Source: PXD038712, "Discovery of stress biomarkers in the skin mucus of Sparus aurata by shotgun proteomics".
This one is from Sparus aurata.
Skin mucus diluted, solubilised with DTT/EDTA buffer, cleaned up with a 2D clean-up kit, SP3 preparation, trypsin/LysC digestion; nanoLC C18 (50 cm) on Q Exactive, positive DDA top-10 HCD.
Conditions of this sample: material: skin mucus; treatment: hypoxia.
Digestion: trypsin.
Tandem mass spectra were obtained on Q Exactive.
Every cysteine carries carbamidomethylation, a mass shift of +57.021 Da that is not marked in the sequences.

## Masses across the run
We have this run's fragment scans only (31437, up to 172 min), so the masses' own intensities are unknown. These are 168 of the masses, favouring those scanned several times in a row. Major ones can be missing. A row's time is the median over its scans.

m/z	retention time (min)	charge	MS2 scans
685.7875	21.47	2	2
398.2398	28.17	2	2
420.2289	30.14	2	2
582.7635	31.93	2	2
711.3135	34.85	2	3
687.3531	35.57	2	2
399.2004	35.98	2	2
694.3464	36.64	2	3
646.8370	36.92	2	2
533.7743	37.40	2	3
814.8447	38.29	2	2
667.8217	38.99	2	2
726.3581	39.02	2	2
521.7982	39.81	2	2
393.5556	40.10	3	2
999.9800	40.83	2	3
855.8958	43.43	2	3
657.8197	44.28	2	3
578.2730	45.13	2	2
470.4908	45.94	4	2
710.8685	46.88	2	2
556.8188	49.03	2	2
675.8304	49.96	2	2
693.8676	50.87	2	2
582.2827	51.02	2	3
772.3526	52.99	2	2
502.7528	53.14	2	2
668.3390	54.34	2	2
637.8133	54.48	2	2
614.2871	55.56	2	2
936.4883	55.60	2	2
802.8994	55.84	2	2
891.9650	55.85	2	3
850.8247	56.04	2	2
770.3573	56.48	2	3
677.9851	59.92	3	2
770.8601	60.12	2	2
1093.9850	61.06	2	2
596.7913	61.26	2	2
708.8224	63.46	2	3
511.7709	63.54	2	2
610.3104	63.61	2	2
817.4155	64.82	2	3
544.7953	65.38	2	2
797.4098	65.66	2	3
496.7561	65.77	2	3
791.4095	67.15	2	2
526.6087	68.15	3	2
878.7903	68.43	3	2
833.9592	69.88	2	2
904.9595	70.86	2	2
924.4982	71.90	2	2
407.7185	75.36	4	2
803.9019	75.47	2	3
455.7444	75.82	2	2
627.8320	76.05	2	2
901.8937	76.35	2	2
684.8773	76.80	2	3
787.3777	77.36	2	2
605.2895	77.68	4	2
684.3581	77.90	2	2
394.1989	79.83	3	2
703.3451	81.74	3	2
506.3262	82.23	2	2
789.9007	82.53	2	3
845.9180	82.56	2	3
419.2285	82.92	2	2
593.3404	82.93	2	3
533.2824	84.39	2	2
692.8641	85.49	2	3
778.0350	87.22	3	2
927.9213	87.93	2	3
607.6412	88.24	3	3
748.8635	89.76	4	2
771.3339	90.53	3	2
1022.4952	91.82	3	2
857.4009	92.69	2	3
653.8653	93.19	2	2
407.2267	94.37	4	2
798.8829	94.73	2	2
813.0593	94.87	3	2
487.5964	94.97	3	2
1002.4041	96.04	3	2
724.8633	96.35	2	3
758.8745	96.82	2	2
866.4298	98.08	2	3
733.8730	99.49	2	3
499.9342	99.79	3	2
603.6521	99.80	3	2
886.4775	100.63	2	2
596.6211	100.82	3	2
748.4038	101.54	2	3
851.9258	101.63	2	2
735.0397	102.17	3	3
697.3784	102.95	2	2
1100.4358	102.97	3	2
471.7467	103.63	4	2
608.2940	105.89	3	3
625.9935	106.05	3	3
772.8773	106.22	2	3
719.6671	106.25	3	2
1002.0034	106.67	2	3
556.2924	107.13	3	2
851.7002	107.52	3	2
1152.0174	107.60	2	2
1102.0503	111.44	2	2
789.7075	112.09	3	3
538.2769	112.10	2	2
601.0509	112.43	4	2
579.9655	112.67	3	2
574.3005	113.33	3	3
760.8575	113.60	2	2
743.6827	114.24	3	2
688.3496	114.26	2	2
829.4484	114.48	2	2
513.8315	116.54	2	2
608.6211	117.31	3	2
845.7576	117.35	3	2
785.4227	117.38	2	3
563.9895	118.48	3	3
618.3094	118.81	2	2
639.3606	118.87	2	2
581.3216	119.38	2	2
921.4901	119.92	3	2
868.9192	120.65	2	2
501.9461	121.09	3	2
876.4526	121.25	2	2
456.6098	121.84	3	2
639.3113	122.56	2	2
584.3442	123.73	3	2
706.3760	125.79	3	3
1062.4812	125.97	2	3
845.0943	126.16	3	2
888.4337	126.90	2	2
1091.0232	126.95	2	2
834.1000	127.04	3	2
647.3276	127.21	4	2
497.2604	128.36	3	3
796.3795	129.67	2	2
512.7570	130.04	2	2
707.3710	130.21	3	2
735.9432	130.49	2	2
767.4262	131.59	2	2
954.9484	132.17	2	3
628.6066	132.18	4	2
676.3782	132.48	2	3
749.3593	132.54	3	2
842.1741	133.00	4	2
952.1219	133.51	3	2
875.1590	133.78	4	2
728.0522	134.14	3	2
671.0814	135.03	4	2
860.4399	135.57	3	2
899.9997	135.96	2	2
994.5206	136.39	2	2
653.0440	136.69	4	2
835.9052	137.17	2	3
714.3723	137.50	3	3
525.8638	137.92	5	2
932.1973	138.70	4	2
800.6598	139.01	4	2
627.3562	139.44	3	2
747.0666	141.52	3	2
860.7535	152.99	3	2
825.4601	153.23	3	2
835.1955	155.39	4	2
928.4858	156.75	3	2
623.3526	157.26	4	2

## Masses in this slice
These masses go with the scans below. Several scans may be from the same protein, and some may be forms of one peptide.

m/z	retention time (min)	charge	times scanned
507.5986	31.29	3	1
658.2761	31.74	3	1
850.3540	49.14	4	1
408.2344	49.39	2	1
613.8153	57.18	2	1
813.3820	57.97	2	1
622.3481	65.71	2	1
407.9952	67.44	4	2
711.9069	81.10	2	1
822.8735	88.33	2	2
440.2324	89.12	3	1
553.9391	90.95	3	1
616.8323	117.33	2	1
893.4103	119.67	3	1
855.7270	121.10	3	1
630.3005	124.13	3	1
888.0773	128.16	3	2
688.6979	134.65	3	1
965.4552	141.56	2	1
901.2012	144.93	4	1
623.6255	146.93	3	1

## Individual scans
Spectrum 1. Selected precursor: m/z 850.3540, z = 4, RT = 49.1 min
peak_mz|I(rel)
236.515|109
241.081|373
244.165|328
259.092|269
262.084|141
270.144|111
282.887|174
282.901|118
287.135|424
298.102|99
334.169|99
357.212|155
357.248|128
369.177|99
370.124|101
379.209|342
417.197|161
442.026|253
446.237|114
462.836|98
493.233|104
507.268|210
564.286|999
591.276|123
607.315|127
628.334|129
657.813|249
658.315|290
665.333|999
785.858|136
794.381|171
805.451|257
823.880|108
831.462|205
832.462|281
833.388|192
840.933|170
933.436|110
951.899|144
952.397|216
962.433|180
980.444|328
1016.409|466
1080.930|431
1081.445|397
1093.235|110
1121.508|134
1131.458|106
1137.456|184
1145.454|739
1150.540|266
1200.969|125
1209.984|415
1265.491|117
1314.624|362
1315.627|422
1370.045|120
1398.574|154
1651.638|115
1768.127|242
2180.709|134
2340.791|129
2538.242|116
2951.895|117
Assignment: VKEEEENEDEEQREEEEEEEGETGQFGR [good, 90%]
Assigned peaks:
  564.286 y5
  665.333 y6
  1145.454 b18 2+
  1016.409 b16 2+
  1080.930 b17 2+
  287.135 internal TGQ
  1209.984 b19 2+
  241.081 internal EE-H2O
  379.209 y3
  980.444 y9
  259.092 internal EE
  952.397 b15 2+ 13C
  507.268 y4
  833.388 y8-H2O
  962.433 y9-H2O
  794.381 y7
  417.197 y8-H2O 2+
  357.212 b3
  951.899 b15 2+
  1200.969 b19-H2O 2+
  1265.491 b20-H2O 2+

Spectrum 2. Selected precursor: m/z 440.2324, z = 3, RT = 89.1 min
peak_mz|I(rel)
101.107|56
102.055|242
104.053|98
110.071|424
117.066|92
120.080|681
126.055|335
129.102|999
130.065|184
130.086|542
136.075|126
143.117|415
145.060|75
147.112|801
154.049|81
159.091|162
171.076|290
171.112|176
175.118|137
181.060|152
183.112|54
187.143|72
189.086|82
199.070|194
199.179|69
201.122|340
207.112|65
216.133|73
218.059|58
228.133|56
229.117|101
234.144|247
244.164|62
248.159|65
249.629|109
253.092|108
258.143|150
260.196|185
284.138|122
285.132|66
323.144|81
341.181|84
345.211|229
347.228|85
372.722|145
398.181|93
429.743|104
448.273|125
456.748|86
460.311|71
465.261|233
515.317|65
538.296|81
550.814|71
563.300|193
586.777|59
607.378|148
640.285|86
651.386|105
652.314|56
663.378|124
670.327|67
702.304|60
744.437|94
Assignment: KMPWNVDTLSK [firm, 99%]
Assigned peaks:
  129.102 y1-H2O
  147.112 y1
  130.086 y1-NH3
  234.144 y2
  563.300 y5
  159.091 imm(W)
  448.273 y4
  104.053 imm(M)
  398.181 internal PWN
  640.285 b5-NH3
  347.228 y3
  216.133 y2-H2O
  101.107 a1

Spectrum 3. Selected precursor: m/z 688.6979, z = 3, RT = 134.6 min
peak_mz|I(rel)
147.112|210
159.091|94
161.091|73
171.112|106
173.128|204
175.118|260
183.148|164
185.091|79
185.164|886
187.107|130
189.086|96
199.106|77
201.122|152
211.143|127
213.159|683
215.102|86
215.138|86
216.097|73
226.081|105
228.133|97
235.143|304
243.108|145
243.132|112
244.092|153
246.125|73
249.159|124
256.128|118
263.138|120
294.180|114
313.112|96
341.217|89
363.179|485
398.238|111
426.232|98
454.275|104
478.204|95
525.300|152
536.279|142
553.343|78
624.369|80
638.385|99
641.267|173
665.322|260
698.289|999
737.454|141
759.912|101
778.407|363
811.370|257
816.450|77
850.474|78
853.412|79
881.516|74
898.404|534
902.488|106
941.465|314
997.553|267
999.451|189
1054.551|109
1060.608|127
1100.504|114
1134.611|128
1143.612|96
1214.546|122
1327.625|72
Assignment: VIVGPTGILNTTSLGYDGMR [firm, 99%]
Assigned peaks:
  698.289 y6
  185.164 a2
  213.159 b2
  898.404 y8
  363.179 y3
  175.118 y1
  811.370 y7
  173.128 internal SL-CO
  999.451 y9
  641.267 y5
  201.122 internal SL
  737.454 b8
  1214.546 y11
  256.128 internal GPT
  1100.504 y10
  398.238 internal GILN
  171.112 internal GI
  228.133 internal LN
  189.086 internal TS
  478.204 y4
  341.217 internal ILN
  624.369 b7
  199.106 internal PT
  216.097 internal NT
  161.091 internal TS-CO
  1327.625 y12
Apparently also in the isolation window: VLNESYAACLYLENQFK, 3+, precursor 688.00. Ions: y1 147.112, y2 294.180, y4 536.279, y5 665.322, y6 778.407, y7 941.465, y8 1054.551

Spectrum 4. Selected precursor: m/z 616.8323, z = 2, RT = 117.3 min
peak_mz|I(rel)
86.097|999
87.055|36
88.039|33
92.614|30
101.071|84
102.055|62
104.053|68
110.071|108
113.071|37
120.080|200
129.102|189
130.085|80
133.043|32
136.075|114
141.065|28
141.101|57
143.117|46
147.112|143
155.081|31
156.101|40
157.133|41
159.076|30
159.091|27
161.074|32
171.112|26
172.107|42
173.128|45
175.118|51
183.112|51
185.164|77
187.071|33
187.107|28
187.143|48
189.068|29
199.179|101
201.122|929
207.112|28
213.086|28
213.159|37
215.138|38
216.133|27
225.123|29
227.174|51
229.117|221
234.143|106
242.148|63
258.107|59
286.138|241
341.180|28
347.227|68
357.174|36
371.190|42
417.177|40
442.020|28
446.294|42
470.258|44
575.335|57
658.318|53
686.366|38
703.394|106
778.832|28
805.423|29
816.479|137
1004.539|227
Assignment: DIGMLQEVISK [firm, 99%]
Assigned peaks:
  86.097 imm(L/I)
  201.122 a2
  286.138 b3
  1004.539 y9
  229.117 b2
  129.102 y1-H2O
  147.112 y1
  816.479 y7
  703.394 y6
  234.143 y2
  101.071 imm(Q)
  130.085 y1-NH3
  185.164 internal VI-CO
  104.053 imm(M)
  347.227 y3
  242.148 internal LQ
  102.055 imm(E)
  258.107 internal QE
  575.335 y5
  658.318 b6
  143.117 internal IG-CO
  470.258 internal LQEV
  371.190 internal LQE
  446.294 y4
  417.177 b4
  686.366 y6-NH3
  213.159 internal VI
  357.174 internal QEV
  88.039 a1
  161.074 internal GM-CO
  189.068 internal GM
  216.133 y2-H2O
  171.112 internal IG

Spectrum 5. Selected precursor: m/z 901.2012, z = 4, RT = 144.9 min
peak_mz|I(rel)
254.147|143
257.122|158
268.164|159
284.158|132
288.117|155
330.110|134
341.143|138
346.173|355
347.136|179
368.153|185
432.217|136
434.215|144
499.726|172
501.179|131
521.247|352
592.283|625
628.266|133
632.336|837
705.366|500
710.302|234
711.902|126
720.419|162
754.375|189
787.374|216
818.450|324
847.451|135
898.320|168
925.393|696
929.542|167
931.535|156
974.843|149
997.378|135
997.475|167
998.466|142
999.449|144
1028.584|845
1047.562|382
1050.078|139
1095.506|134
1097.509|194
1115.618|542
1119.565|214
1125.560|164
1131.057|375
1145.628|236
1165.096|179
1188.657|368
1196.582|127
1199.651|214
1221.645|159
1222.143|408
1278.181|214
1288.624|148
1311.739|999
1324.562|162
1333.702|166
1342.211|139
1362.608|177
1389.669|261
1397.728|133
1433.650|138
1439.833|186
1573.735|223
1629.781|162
Assignment: unknown

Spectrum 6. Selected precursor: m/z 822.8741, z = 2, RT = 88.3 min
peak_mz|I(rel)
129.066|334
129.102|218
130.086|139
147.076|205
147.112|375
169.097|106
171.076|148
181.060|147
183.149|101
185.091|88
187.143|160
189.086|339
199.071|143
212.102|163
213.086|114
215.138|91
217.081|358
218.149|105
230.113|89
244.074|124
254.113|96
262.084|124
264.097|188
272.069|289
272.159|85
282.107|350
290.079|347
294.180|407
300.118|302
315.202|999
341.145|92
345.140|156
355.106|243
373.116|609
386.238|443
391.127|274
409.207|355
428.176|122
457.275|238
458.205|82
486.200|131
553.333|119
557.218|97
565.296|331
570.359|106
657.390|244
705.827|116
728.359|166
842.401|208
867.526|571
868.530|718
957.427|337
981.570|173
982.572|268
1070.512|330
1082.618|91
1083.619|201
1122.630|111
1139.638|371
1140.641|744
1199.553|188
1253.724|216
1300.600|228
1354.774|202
Assignment: SEQTELDNYGVDFK [firm, 99%]
Assigned peaks:
  294.180 y2
  147.112 y1
  217.081 b2
  409.207 y3
  189.086 a2
  957.427 y8
  565.296 y5
  1070.512 y9
  1300.600 y11
  129.102 y1-H2O
  842.401 y7
  1199.553 y10
  728.359 y6
  345.140 b3
  199.071 b2-H2O
  130.086 y1-NH3
  428.176 b4-H2O
  705.827 y12-H2O 2+
  557.218 b5-H2O
Apparently also in the isolation window: ECTLGTNPISLAAPAK, 2+, precursor 821.93. Ions: y2 218.149, b2 290.079, y3 315.202, y4 386.238, b3 391.127, y5 457.275, y6 570.359, y7 657.390, y9 867.526, y10 981.570, y11 1082.618, y12 1139.638

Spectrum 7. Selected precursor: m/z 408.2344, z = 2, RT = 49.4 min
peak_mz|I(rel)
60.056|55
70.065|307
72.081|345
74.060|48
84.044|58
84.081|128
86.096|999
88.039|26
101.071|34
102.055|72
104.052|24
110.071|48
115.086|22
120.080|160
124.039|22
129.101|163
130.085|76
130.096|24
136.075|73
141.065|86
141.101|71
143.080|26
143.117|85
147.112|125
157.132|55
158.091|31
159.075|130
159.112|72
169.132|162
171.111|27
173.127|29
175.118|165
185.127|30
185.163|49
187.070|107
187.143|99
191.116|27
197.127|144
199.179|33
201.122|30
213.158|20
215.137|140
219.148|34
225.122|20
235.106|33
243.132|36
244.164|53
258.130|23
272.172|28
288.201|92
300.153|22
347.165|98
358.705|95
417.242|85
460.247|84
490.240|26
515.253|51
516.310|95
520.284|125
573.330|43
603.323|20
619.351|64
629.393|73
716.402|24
Assignment: GELVELR [firm, 98%]
Assigned peaks:
  86.096 imm(L/I)
  72.081 imm(V)
  175.118 y1
  159.075 a2
  187.070 b2
  516.310 y4
  288.201 y2
  417.242 y3
  629.393 y5
  102.055 imm(E)
  84.044 imm(E-H2O)
  158.091 y1-NH3
  300.153 b3

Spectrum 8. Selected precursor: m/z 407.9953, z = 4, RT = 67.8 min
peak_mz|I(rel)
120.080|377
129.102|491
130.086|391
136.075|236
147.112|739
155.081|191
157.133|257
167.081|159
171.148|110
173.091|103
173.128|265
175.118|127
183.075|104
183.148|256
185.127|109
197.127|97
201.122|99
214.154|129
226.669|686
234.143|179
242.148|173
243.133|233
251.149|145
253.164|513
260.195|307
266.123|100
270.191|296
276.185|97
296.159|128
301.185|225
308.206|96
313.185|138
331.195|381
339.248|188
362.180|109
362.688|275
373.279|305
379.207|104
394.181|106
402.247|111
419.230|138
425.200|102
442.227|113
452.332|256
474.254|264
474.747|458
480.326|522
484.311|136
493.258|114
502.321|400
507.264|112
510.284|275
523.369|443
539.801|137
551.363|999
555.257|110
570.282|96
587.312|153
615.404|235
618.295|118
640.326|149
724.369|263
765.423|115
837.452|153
Assignment: LRPIAIQLHQQPSK [firm, 99%]
Assigned peaks:
  551.363 b5
  147.112 y1
  480.326 b4
  253.164 b2-NH3
  129.102 y1-H2O
  474.747 y8-NH3 2+
  523.369 a5
  130.086 y1-NH3
  331.195 y3
  270.191 b2
  362.688 y6 2+
  474.254 y8-H2O 2+
  724.369 y6
  157.133 internal IA-CO
  452.332 a4
  339.248 a3
  234.143 y2
  242.148 internal IQ
  837.452 y7
  587.312 y5
  251.149 internal LH
  313.185 y3-H2O
  419.230 y7 2+
  539.801 y9 2+
  214.154 internal IQ-CO
  175.118 b3-H2O 2+
  442.227 y4-NH3
  507.264 internal QLHQ
  185.127 internal IA
  394.181 internal HQQ
  379.207 internal QLH
  266.123 internal HQ
  276.185 b5 2+
  570.282 y5-NH3

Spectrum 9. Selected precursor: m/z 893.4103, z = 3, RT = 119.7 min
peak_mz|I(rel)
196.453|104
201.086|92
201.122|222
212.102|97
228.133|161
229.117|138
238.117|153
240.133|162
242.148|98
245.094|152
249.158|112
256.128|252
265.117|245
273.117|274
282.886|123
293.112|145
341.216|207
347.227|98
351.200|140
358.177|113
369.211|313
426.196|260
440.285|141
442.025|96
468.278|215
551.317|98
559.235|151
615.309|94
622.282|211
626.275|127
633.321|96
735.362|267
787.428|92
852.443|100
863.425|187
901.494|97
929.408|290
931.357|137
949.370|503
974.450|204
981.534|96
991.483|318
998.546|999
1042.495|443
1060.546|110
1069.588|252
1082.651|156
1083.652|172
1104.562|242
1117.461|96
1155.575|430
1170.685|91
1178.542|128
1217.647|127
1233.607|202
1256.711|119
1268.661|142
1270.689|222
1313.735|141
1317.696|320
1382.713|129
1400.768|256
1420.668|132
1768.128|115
Assignment: PM[+15.9949]LCGGTSEPAAADAEIQQLCDTVK [good, 90%]
Assigned peaks:
  949.370 b9
  991.483 y8
  735.362 y6
  426.196 internal PAAAD
  1104.562 y9
  622.282 y5
  974.450 y8-NH3
  1233.607 y10
  863.425 y7
  240.133 internal PAA
  245.094 b2
  931.357 b9-H2O
  358.177 b3
  347.227 y3
  1117.461 b11
Apparently also in the isolation window: SANLSGSSPNLAALTALAK, 2+, precursor 893.49. Ions: b3 273.117, y11 1082.651, y13 1256.711, y14 1313.735, y15 1400.768

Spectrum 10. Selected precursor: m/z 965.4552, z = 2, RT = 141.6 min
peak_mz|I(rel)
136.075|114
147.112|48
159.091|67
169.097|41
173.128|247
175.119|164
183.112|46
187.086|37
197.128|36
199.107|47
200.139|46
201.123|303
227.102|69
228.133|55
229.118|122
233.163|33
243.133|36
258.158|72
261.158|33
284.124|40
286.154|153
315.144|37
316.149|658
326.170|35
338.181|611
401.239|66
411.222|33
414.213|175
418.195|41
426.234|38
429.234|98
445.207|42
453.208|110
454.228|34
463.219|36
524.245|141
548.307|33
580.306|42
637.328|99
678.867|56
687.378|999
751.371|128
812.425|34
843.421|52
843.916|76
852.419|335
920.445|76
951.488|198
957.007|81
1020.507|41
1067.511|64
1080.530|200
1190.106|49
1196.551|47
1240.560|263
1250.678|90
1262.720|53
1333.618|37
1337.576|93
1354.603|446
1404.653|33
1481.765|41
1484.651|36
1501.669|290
Assignment: SLDLFNCEVTNLADYR [firm, 99%]
Assigned peaks:
  316.149 b3
  338.181 y2
  1354.603 y11
  852.419 y7
  201.123 b2
  1501.669 y12
  1240.560 y10
  173.128 a2
  1080.530 y9
  951.488 y8
  175.119 y1
  524.245 y4
  751.371 y6
  229.118 internal LD
  136.075 imm(Y)
  453.208 y3
  637.328 y5
  429.234 b4
  1337.576 y11-NH3
  401.239 a4
  228.133 internal NL
  183.112 b2-H2O
  200.139 internal NL-CO
  463.219 internal LADY
  1484.651 y12-NH3
  411.222 b4-H2O
  261.158 internal LF
  233.163 internal LF-CO

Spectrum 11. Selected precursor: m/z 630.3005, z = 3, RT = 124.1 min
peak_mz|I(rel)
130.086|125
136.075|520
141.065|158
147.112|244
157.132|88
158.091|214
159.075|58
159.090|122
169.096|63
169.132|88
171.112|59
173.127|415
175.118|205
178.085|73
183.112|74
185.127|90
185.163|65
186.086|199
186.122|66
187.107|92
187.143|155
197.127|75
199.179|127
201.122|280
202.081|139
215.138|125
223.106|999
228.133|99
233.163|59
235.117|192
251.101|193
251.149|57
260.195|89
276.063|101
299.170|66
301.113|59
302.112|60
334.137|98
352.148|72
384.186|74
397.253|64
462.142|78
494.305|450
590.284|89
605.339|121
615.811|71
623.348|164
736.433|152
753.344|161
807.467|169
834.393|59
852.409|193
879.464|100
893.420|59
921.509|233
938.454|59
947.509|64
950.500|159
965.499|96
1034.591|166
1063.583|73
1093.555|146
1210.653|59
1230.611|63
Assignment: NADVMQHQLVYHFMR [firm, 99%]
Assigned peaks:
  136.075 imm(Y)
  158.091 a2
  175.118 y1
  186.086 b2
  852.409 y6
  753.344 y5
  1093.555 y8
  965.499 y7
  590.284 y4
  615.811 y9 2+
  1230.611 y9
  301.113 b3
Apparently also in the isolation window: SYTVNSSILNAIEPHLK, 3+, precursor 629.34. Ions: y1 147.112, b2 251.101, y2 260.195, b3 352.148, y3 397.253, y4 494.305, y5 623.348, y6 736.433, y7 807.467, y8 921.509, y9 1034.591

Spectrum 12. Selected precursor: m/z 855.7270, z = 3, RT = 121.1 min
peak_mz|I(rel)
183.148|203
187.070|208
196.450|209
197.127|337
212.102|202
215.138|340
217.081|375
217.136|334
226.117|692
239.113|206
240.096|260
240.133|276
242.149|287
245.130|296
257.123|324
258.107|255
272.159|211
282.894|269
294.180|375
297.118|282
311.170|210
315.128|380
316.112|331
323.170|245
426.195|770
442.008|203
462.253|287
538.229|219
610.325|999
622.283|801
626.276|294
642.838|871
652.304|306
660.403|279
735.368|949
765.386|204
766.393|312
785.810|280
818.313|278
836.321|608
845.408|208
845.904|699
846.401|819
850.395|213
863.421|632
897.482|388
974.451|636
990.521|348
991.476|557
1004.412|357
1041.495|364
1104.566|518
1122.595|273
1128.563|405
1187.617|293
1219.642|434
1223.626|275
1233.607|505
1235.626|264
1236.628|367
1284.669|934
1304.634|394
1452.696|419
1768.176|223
Relative to scan 9, the neutral mass is about 113.05 Da lighter. The peaks in common include scan 9's y5, y6, y7, y8, y9 and y10. Moved by the same mass: scan 9's b3 to 245.130 (b2 here), b9 to 836.321 (b8 here), b11 to 1004.412 (b10 here).
Assignment: MLCGGTSEPAAADAEIQQLCDTVK [good, 90%]
Assigned peaks:
  735.368 y6
  846.401 y7-NH3
  622.283 y5
  426.195 internal PAAAD
  974.451 y8-NH3
  863.421 y7
  836.321 b8
  991.476 y8
  1104.566 y9
  1233.607 y10
  1304.634 y11
  1004.412 b10
  217.136 a2
  316.112 internal DAE
  245.130 b2
  462.253 y4
  818.313 b8-H2O
  240.133 internal PAA
  258.107 internal AAD
  311.170 internal PAAA
  845.408 y7-H2O

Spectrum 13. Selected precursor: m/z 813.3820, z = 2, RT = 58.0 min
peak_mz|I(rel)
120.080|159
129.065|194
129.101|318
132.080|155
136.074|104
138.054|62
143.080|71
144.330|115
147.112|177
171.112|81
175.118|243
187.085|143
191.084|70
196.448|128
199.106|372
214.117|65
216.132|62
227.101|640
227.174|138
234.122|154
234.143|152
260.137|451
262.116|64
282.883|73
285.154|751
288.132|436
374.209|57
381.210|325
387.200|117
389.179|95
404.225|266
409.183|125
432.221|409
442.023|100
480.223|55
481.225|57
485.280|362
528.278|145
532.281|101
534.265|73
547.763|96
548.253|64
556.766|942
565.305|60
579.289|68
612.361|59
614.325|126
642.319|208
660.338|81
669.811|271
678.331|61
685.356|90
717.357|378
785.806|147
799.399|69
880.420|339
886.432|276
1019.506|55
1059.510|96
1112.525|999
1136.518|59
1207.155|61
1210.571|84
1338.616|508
Assignment: TWPEPESNAEPVNR [firm, 99%]
Assigned peaks:
  1112.525 y10
  556.766 y10 2+
  1338.616 y12
  260.137 a2
  288.132 b2
  485.280 y4
  886.432 y8
  669.811 y12 2+
  175.118 y1
  614.325 y5
  547.763 y10-H2O 2+
  685.356 y6
  799.399 y7
  548.253 y10-NH3 2+

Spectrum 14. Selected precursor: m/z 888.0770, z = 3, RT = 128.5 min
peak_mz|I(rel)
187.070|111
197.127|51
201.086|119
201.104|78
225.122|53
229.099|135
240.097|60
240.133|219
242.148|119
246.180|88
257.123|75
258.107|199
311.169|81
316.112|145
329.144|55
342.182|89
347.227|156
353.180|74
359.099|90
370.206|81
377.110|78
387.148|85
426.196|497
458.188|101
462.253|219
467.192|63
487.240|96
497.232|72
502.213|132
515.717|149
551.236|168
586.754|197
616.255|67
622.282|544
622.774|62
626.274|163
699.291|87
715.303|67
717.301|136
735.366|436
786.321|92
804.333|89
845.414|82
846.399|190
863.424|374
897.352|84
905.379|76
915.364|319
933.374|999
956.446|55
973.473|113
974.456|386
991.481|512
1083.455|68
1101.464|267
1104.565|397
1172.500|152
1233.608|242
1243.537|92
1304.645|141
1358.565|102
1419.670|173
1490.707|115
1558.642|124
Against scan 9, the neutral mass is about 16.00 Da lighter. Recurring here: that scan's y3, y5, y6, y7, y8, y9 and y10. Shifted by that mass: that scan's b2 to 229.099, b3 to 342.182, b9 to 933.374, b11 to 1101.464.
Assignment: PMLCGGTSEPAAADAEIQQLCDTVK [firm, 99%]
Assigned peaks:
  933.374 b9
  622.282 y5
  991.481 y8
  426.196 internal PAAAD
  735.366 y6
  1104.565 y9
  974.456 y8-NH3
  863.424 y7
  915.364 b9-H2O
  1101.464 b11
  1233.608 y10
  240.133 internal PAA
  462.253 y4
  258.107 internal AAD
  846.399 y7-NH3
  1419.670 y12
  347.227 y3
  1172.500 b12
  316.112 internal DAE
  1304.645 y11
  717.301 b7
  229.099 b2
  502.213 b4
  1558.642 b16
  242.148 internal IQ
  201.086 internal AE
  1490.707 y13
  187.070 internal AD
  1358.565 b14
  487.240 y8-H2O 2+
  1243.537 b13
  786.321 b8-H2O
  359.099 internal CDT-H2O
  804.333 b8
  342.182 b3
  246.180 y2
  699.291 b7-H2O
  387.148 internal ADAE
  845.414 y7-H2O
  311.169 internal PAAA
  370.206 internal IQQ
  377.110 internal CDT
  201.104 a2
  905.379 a9
  257.123 internal QQ
  497.232 internal PAAADA
  1083.455 b11-H2O
  616.255 b6
  329.144 internal AAAD

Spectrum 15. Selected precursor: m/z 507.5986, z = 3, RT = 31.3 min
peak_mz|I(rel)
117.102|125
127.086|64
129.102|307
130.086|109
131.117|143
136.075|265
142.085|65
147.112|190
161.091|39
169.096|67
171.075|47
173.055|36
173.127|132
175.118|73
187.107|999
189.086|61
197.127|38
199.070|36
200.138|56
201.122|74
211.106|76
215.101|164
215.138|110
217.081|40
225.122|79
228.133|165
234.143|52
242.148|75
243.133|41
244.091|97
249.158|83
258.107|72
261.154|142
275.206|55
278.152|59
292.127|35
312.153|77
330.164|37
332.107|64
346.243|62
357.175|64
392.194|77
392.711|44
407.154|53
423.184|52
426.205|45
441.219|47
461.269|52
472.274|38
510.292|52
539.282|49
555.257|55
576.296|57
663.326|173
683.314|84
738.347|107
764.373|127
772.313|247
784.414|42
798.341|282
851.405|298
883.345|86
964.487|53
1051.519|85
Assignment: VQELSISTSDDAKK [firm, 99%]
Assigned peaks:
  129.102 y1-H2O
  851.405 y8
  147.112 y1
  663.326 y6
  228.133 b2
  764.373 y7
  130.086 y1-NH3
  1051.519 y10
  312.153 internal ELS-H2O
  211.106 b2-NH3
  357.175 b3
  346.243 y3
  576.296 y5
  200.138 a2
  275.206 y2
  964.487 y9
  461.269 y4
  539.282 b5-H2O
  426.205 y8 2+
  330.164 internal ELS
Apparently also in the isolation window: DVDGAYMNK, 2+, precursor 506.72. Ions: b2 215.101, y2 261.154, y3 392.194, y4 555.257, y6 683.314, y7 798.341

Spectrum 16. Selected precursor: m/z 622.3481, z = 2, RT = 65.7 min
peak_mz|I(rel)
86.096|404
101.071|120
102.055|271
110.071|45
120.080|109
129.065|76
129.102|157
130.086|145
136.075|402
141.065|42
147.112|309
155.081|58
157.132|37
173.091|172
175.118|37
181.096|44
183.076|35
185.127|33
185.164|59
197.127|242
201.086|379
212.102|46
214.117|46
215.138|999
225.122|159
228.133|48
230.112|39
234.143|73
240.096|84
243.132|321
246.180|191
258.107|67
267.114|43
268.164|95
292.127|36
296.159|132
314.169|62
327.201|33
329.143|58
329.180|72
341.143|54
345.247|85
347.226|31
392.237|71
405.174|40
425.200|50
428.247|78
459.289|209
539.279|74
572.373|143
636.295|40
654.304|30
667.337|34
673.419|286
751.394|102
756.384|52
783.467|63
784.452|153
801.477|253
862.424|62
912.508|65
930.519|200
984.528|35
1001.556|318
Assignment: ELAEQTLNVVK [firm, 99%]
Assigned peaks:
  215.138 a2
  86.096 imm(L/I)
  201.086 internal AE
  243.132 b2
  1001.556 y9
  147.112 y1
  673.419 y6
  102.055 a1
  801.477 y7
  459.289 y4
  930.519 y8
  246.180 y2
  173.091 internal AE-CO
  225.122 b2-H2O
  129.102 y1-H2O
  784.452 y7-NH3
  130.086 y1-NH3
  572.373 y5
  296.159 b3-H2O
  101.071 imm(Q)
  345.247 y3
  240.096 internal EQ-H2O
  428.247 internal TLNV
  329.180 internal TLN
  392.237 y7-H2O 2+
  258.107 internal EQ
  912.508 y8-H2O
  783.467 y7-H2O
  314.169 b3
  329.143 internal AEQ
  425.200 b4-H2O
  228.133 internal LN
  212.102 internal QT-H2O
  214.117 internal NV
  230.112 internal QT
  157.132 internal LA-CO
  984.528 y9-NH3
  183.076 internal AE-H2O
  327.201 internal LNV
  185.127 internal LA
  654.304 b6-H2O

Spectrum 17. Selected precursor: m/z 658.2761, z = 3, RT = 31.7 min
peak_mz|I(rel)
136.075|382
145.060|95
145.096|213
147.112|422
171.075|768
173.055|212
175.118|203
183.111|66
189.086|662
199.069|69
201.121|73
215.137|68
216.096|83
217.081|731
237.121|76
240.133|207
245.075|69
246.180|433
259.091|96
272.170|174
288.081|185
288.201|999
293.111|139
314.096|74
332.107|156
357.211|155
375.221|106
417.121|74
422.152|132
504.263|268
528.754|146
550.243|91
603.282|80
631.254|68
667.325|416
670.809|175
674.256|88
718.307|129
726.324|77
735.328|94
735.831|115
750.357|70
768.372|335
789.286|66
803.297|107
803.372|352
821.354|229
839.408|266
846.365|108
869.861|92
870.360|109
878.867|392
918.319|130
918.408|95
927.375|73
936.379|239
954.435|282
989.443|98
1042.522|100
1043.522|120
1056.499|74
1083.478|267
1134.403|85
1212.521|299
Assignment: TDDGDEKEEDATYEEVK [firm, 99%]
Assigned peaks:
  217.081 b2
  189.086 a2
  246.180 y2
  147.112 y1
  667.325 y5
  878.867 y15 2+
  136.075 imm(Y)
  768.372 y6
  1212.521 y10
  954.435 y8
  504.263 y4
  1083.478 y9
  839.408 y7
  936.379 y16 2+
  821.354 y14 2+
  173.055 internal DG
  288.081 internal DDG
  670.809 y11 2+
  332.107 b3
  357.211 y3-H2O
  293.111 internal YE
  422.152 internal YEE
  735.831 y12 2+ 13C
  870.360 y15-NH3 2+
  375.221 y3
  259.091 internal EE
  145.060 internal DG-CO
  735.328 y12 2+
  869.861 y15-H2O 2+
  1134.403 b10
  726.324 y12-H2O 2+
  417.121 internal DGDE
  314.096 b3-H2O
  927.375 y16-H2O 2+
  750.357 y6-H2O
  199.069 b2-H2O
  245.075 internal DE

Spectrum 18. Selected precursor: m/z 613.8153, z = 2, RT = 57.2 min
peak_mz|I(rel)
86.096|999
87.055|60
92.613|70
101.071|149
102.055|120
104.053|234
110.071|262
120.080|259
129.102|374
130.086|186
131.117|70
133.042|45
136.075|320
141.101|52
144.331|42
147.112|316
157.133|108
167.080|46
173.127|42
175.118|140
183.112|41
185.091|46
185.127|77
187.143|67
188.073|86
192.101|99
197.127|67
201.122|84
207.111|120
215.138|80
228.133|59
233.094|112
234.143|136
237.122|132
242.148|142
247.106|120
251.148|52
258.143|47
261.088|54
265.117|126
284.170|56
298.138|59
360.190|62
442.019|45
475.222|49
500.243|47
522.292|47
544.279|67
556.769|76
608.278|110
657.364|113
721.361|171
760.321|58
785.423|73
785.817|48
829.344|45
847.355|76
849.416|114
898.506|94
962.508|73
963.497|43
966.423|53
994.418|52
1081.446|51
Assignment: YTLQINTM[+15.9949]AR [firm, 99%]
Assigned peaks:
  86.096 imm(L/I)
  136.075 imm(Y)
  104.053 imm(M)
  721.361 y6
  101.071 imm(Q)
  175.118 y1
  237.122 a2
  265.117 b2
  247.106 b2-H2O
  849.416 y7
  657.364 y6-CH4SO
  608.278 y5
  898.506 y8-CH4SO
  962.508 y8
  785.423 y7-CH4SO
  544.279 y5-CH4SO
  360.190 b3-H2O
  87.055 imm(N)

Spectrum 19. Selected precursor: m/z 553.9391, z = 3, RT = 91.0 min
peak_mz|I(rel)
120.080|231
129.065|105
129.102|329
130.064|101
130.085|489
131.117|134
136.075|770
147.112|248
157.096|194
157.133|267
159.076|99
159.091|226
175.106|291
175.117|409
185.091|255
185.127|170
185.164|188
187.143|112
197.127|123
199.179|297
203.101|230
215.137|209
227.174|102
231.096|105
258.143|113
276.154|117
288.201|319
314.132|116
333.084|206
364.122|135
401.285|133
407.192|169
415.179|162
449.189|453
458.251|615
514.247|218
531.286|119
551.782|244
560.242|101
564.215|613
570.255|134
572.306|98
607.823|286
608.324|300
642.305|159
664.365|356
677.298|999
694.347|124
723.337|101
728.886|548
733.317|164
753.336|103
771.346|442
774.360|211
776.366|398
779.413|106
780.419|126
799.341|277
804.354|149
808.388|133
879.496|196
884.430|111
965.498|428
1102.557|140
Assignment: SPTEVQELVLDNCR [firm, 99%]
Assigned peaks:
  677.298 y5
  564.215 y4
  449.189 y3
  771.346 b7
  175.117 y1
  776.366 y6
  185.091 b2
  514.247 b5
  157.096 a2
  415.179 b4
  642.305 b6
  258.143 a3
  884.430 b8
  753.336 b7-H2O

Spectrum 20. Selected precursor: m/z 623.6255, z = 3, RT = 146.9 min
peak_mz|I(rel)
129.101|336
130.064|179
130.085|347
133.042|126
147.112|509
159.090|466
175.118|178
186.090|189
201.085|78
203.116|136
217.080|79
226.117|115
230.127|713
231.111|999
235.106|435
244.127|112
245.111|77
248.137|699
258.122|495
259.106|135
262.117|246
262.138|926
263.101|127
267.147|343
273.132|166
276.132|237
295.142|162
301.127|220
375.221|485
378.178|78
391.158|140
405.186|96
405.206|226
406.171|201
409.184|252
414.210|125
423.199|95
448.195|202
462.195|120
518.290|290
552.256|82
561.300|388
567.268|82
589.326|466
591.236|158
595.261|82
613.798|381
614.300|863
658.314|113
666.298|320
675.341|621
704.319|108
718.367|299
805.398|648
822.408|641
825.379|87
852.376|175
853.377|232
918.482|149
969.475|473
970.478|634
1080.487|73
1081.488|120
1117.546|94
Assignment: DFQAELSCLSEAITER [firm, 99%]
Assigned peaks:
  805.398 y7
  589.326 y5
  235.106 a2
  718.367 y6
  518.290 y4
  405.206 y3
  175.118 y1
  591.236 b5
  918.482 y8
  391.158 b3
  263.101 b2
  133.042 imm(C(cam))
  462.195 b4
  704.319 b6

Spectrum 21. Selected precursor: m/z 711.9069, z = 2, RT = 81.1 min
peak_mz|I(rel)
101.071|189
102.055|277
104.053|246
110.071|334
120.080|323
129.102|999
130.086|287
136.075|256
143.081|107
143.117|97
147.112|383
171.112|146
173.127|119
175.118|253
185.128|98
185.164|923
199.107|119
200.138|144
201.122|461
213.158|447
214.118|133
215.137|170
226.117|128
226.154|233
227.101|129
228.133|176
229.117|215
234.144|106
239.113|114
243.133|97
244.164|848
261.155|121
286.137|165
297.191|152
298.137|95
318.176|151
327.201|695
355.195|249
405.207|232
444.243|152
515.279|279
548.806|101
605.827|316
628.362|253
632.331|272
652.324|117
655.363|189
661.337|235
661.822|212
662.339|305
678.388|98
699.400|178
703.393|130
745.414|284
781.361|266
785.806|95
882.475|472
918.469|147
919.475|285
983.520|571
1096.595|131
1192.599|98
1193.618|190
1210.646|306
Assignment: LVNLTHLNLSGNK [firm, 99%]
Assigned peaks:
  129.102 y1-H2O
  185.164 a2
  327.201 b3
  983.520 y9
  882.475 y8
  201.122 internal LS
  213.158 b2
  147.112 y1
  110.071 imm(H)
  605.827 y11 2+
  1210.646 y11
  130.086 y1-NH3
  745.414 y7
  632.331 y6
  405.207 y4
  1193.618 y11-NH3
  655.363 y12 2+
  228.133 internal NL
  215.137 internal LT
  318.176 y3
  200.138 internal NL-CO
  214.118 internal VN
  1096.595 y10
  703.393 parent-NH3 2+
  261.155 y2
  173.127 internal LS-CO
  239.113 internal TH
  548.806 y10 2+
  678.388 b6

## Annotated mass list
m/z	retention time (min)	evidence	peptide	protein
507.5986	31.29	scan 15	VQELSISTSDDAKK	CDC37
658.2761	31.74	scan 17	TDDGDEKEEDATYEEVK	CDC37
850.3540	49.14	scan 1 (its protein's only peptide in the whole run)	VKEEEENEDEEQREEEEEEEGETGQFGR	ptpn7 (rests on one peptide)
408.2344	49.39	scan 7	GELVELR	Uncharacterized protein (A0A671WVG5)
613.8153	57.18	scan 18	YTLQINTM[+15.9949]AR	Uncharacterized protein (A0A671WVG5)
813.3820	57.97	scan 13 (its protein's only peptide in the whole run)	TWPEPESNAEPVNR	UBL7 (rests on one peptide)
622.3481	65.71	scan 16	ELAEQTLNVVK	DDX1
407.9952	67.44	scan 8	LRPIAIQLHQQPSK	Uncharacterized protein (A0A671WVG5)
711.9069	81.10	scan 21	LVNLTHLNLSGNK	Acidic leucine-rich nuclear phosphoprotein 32 family member (A0A671UQS4)
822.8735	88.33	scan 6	SEQTELDNYGVDFK	Uncharacterized protein (A0A671WVG5)
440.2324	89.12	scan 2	KMPWNVDTLSK	CDC37
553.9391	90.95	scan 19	SPTEVQELVLDNCR	Acidic leucine-rich nuclear phosphoprotein 32 family member (A0A671UQS4)
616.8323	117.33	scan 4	DIGMLQEVISK	CDC37
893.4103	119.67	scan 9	PM[+15.9949]LCGGTSEPAAADAEIQQLCDTVK	Cystatin-B (A0A671WCN9)
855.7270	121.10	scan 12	MLCGGTSEPAAADAEIQQLCDTVK	Cystatin-B (A0A671WCN9)
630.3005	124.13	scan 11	NADVMQHQLVYHFMR	Uncharacterized protein (A0A671WVG5)
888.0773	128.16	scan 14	PMLCGGTSEPAAADAEIQQLCDTVK	Cystatin-B (A0A671WCN9)
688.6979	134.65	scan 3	VIVGPTGILNTTSLGYDGMR	Uncharacterized protein (A0A671WVG5)
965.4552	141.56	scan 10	SLDLFNCEVTNLADYR	Acidic leucine-rich nuclear phosphoprotein 32 family member (A0A671UQS4)
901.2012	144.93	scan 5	unlabelled	-
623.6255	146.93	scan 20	DFQAELSCLSEAITER	Uncharacterized protein (A0A671WVG5)

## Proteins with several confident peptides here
- Scans 2, 4, 15 and 17: 4 peptides of Hsp90 co-chaperone Cdc37 (CDC37, A0A671V4U5). These scans cover residues 71-84, 116-126, 317-327 and 352-368 of its 377 residues.
- Scans 3, 6, 7, 8, 11, 18 and 20: 7 peptides of Uncharacterized protein (LOC115573999, A0A671WVG5). These scans cover residues 89-102, 164-170, 347-360, 383-397, 429-438, 440-459 and 658-673 of its 695 residues.
- Scans 9, 12 and 14: 2 peptides of Cystatin-B (LOC115570104, A0A671WCN9). These scans cover residues 2-26 of its 100 residues.
- Scans 10, 19 and 21: 3 peptides of Acidic leucine-rich nuclear phosphoprotein 32 family member (LOC115590221, A0A671UQS4). These scans cover residues 15-28, 87-99 and 117-132 of its 254 residues.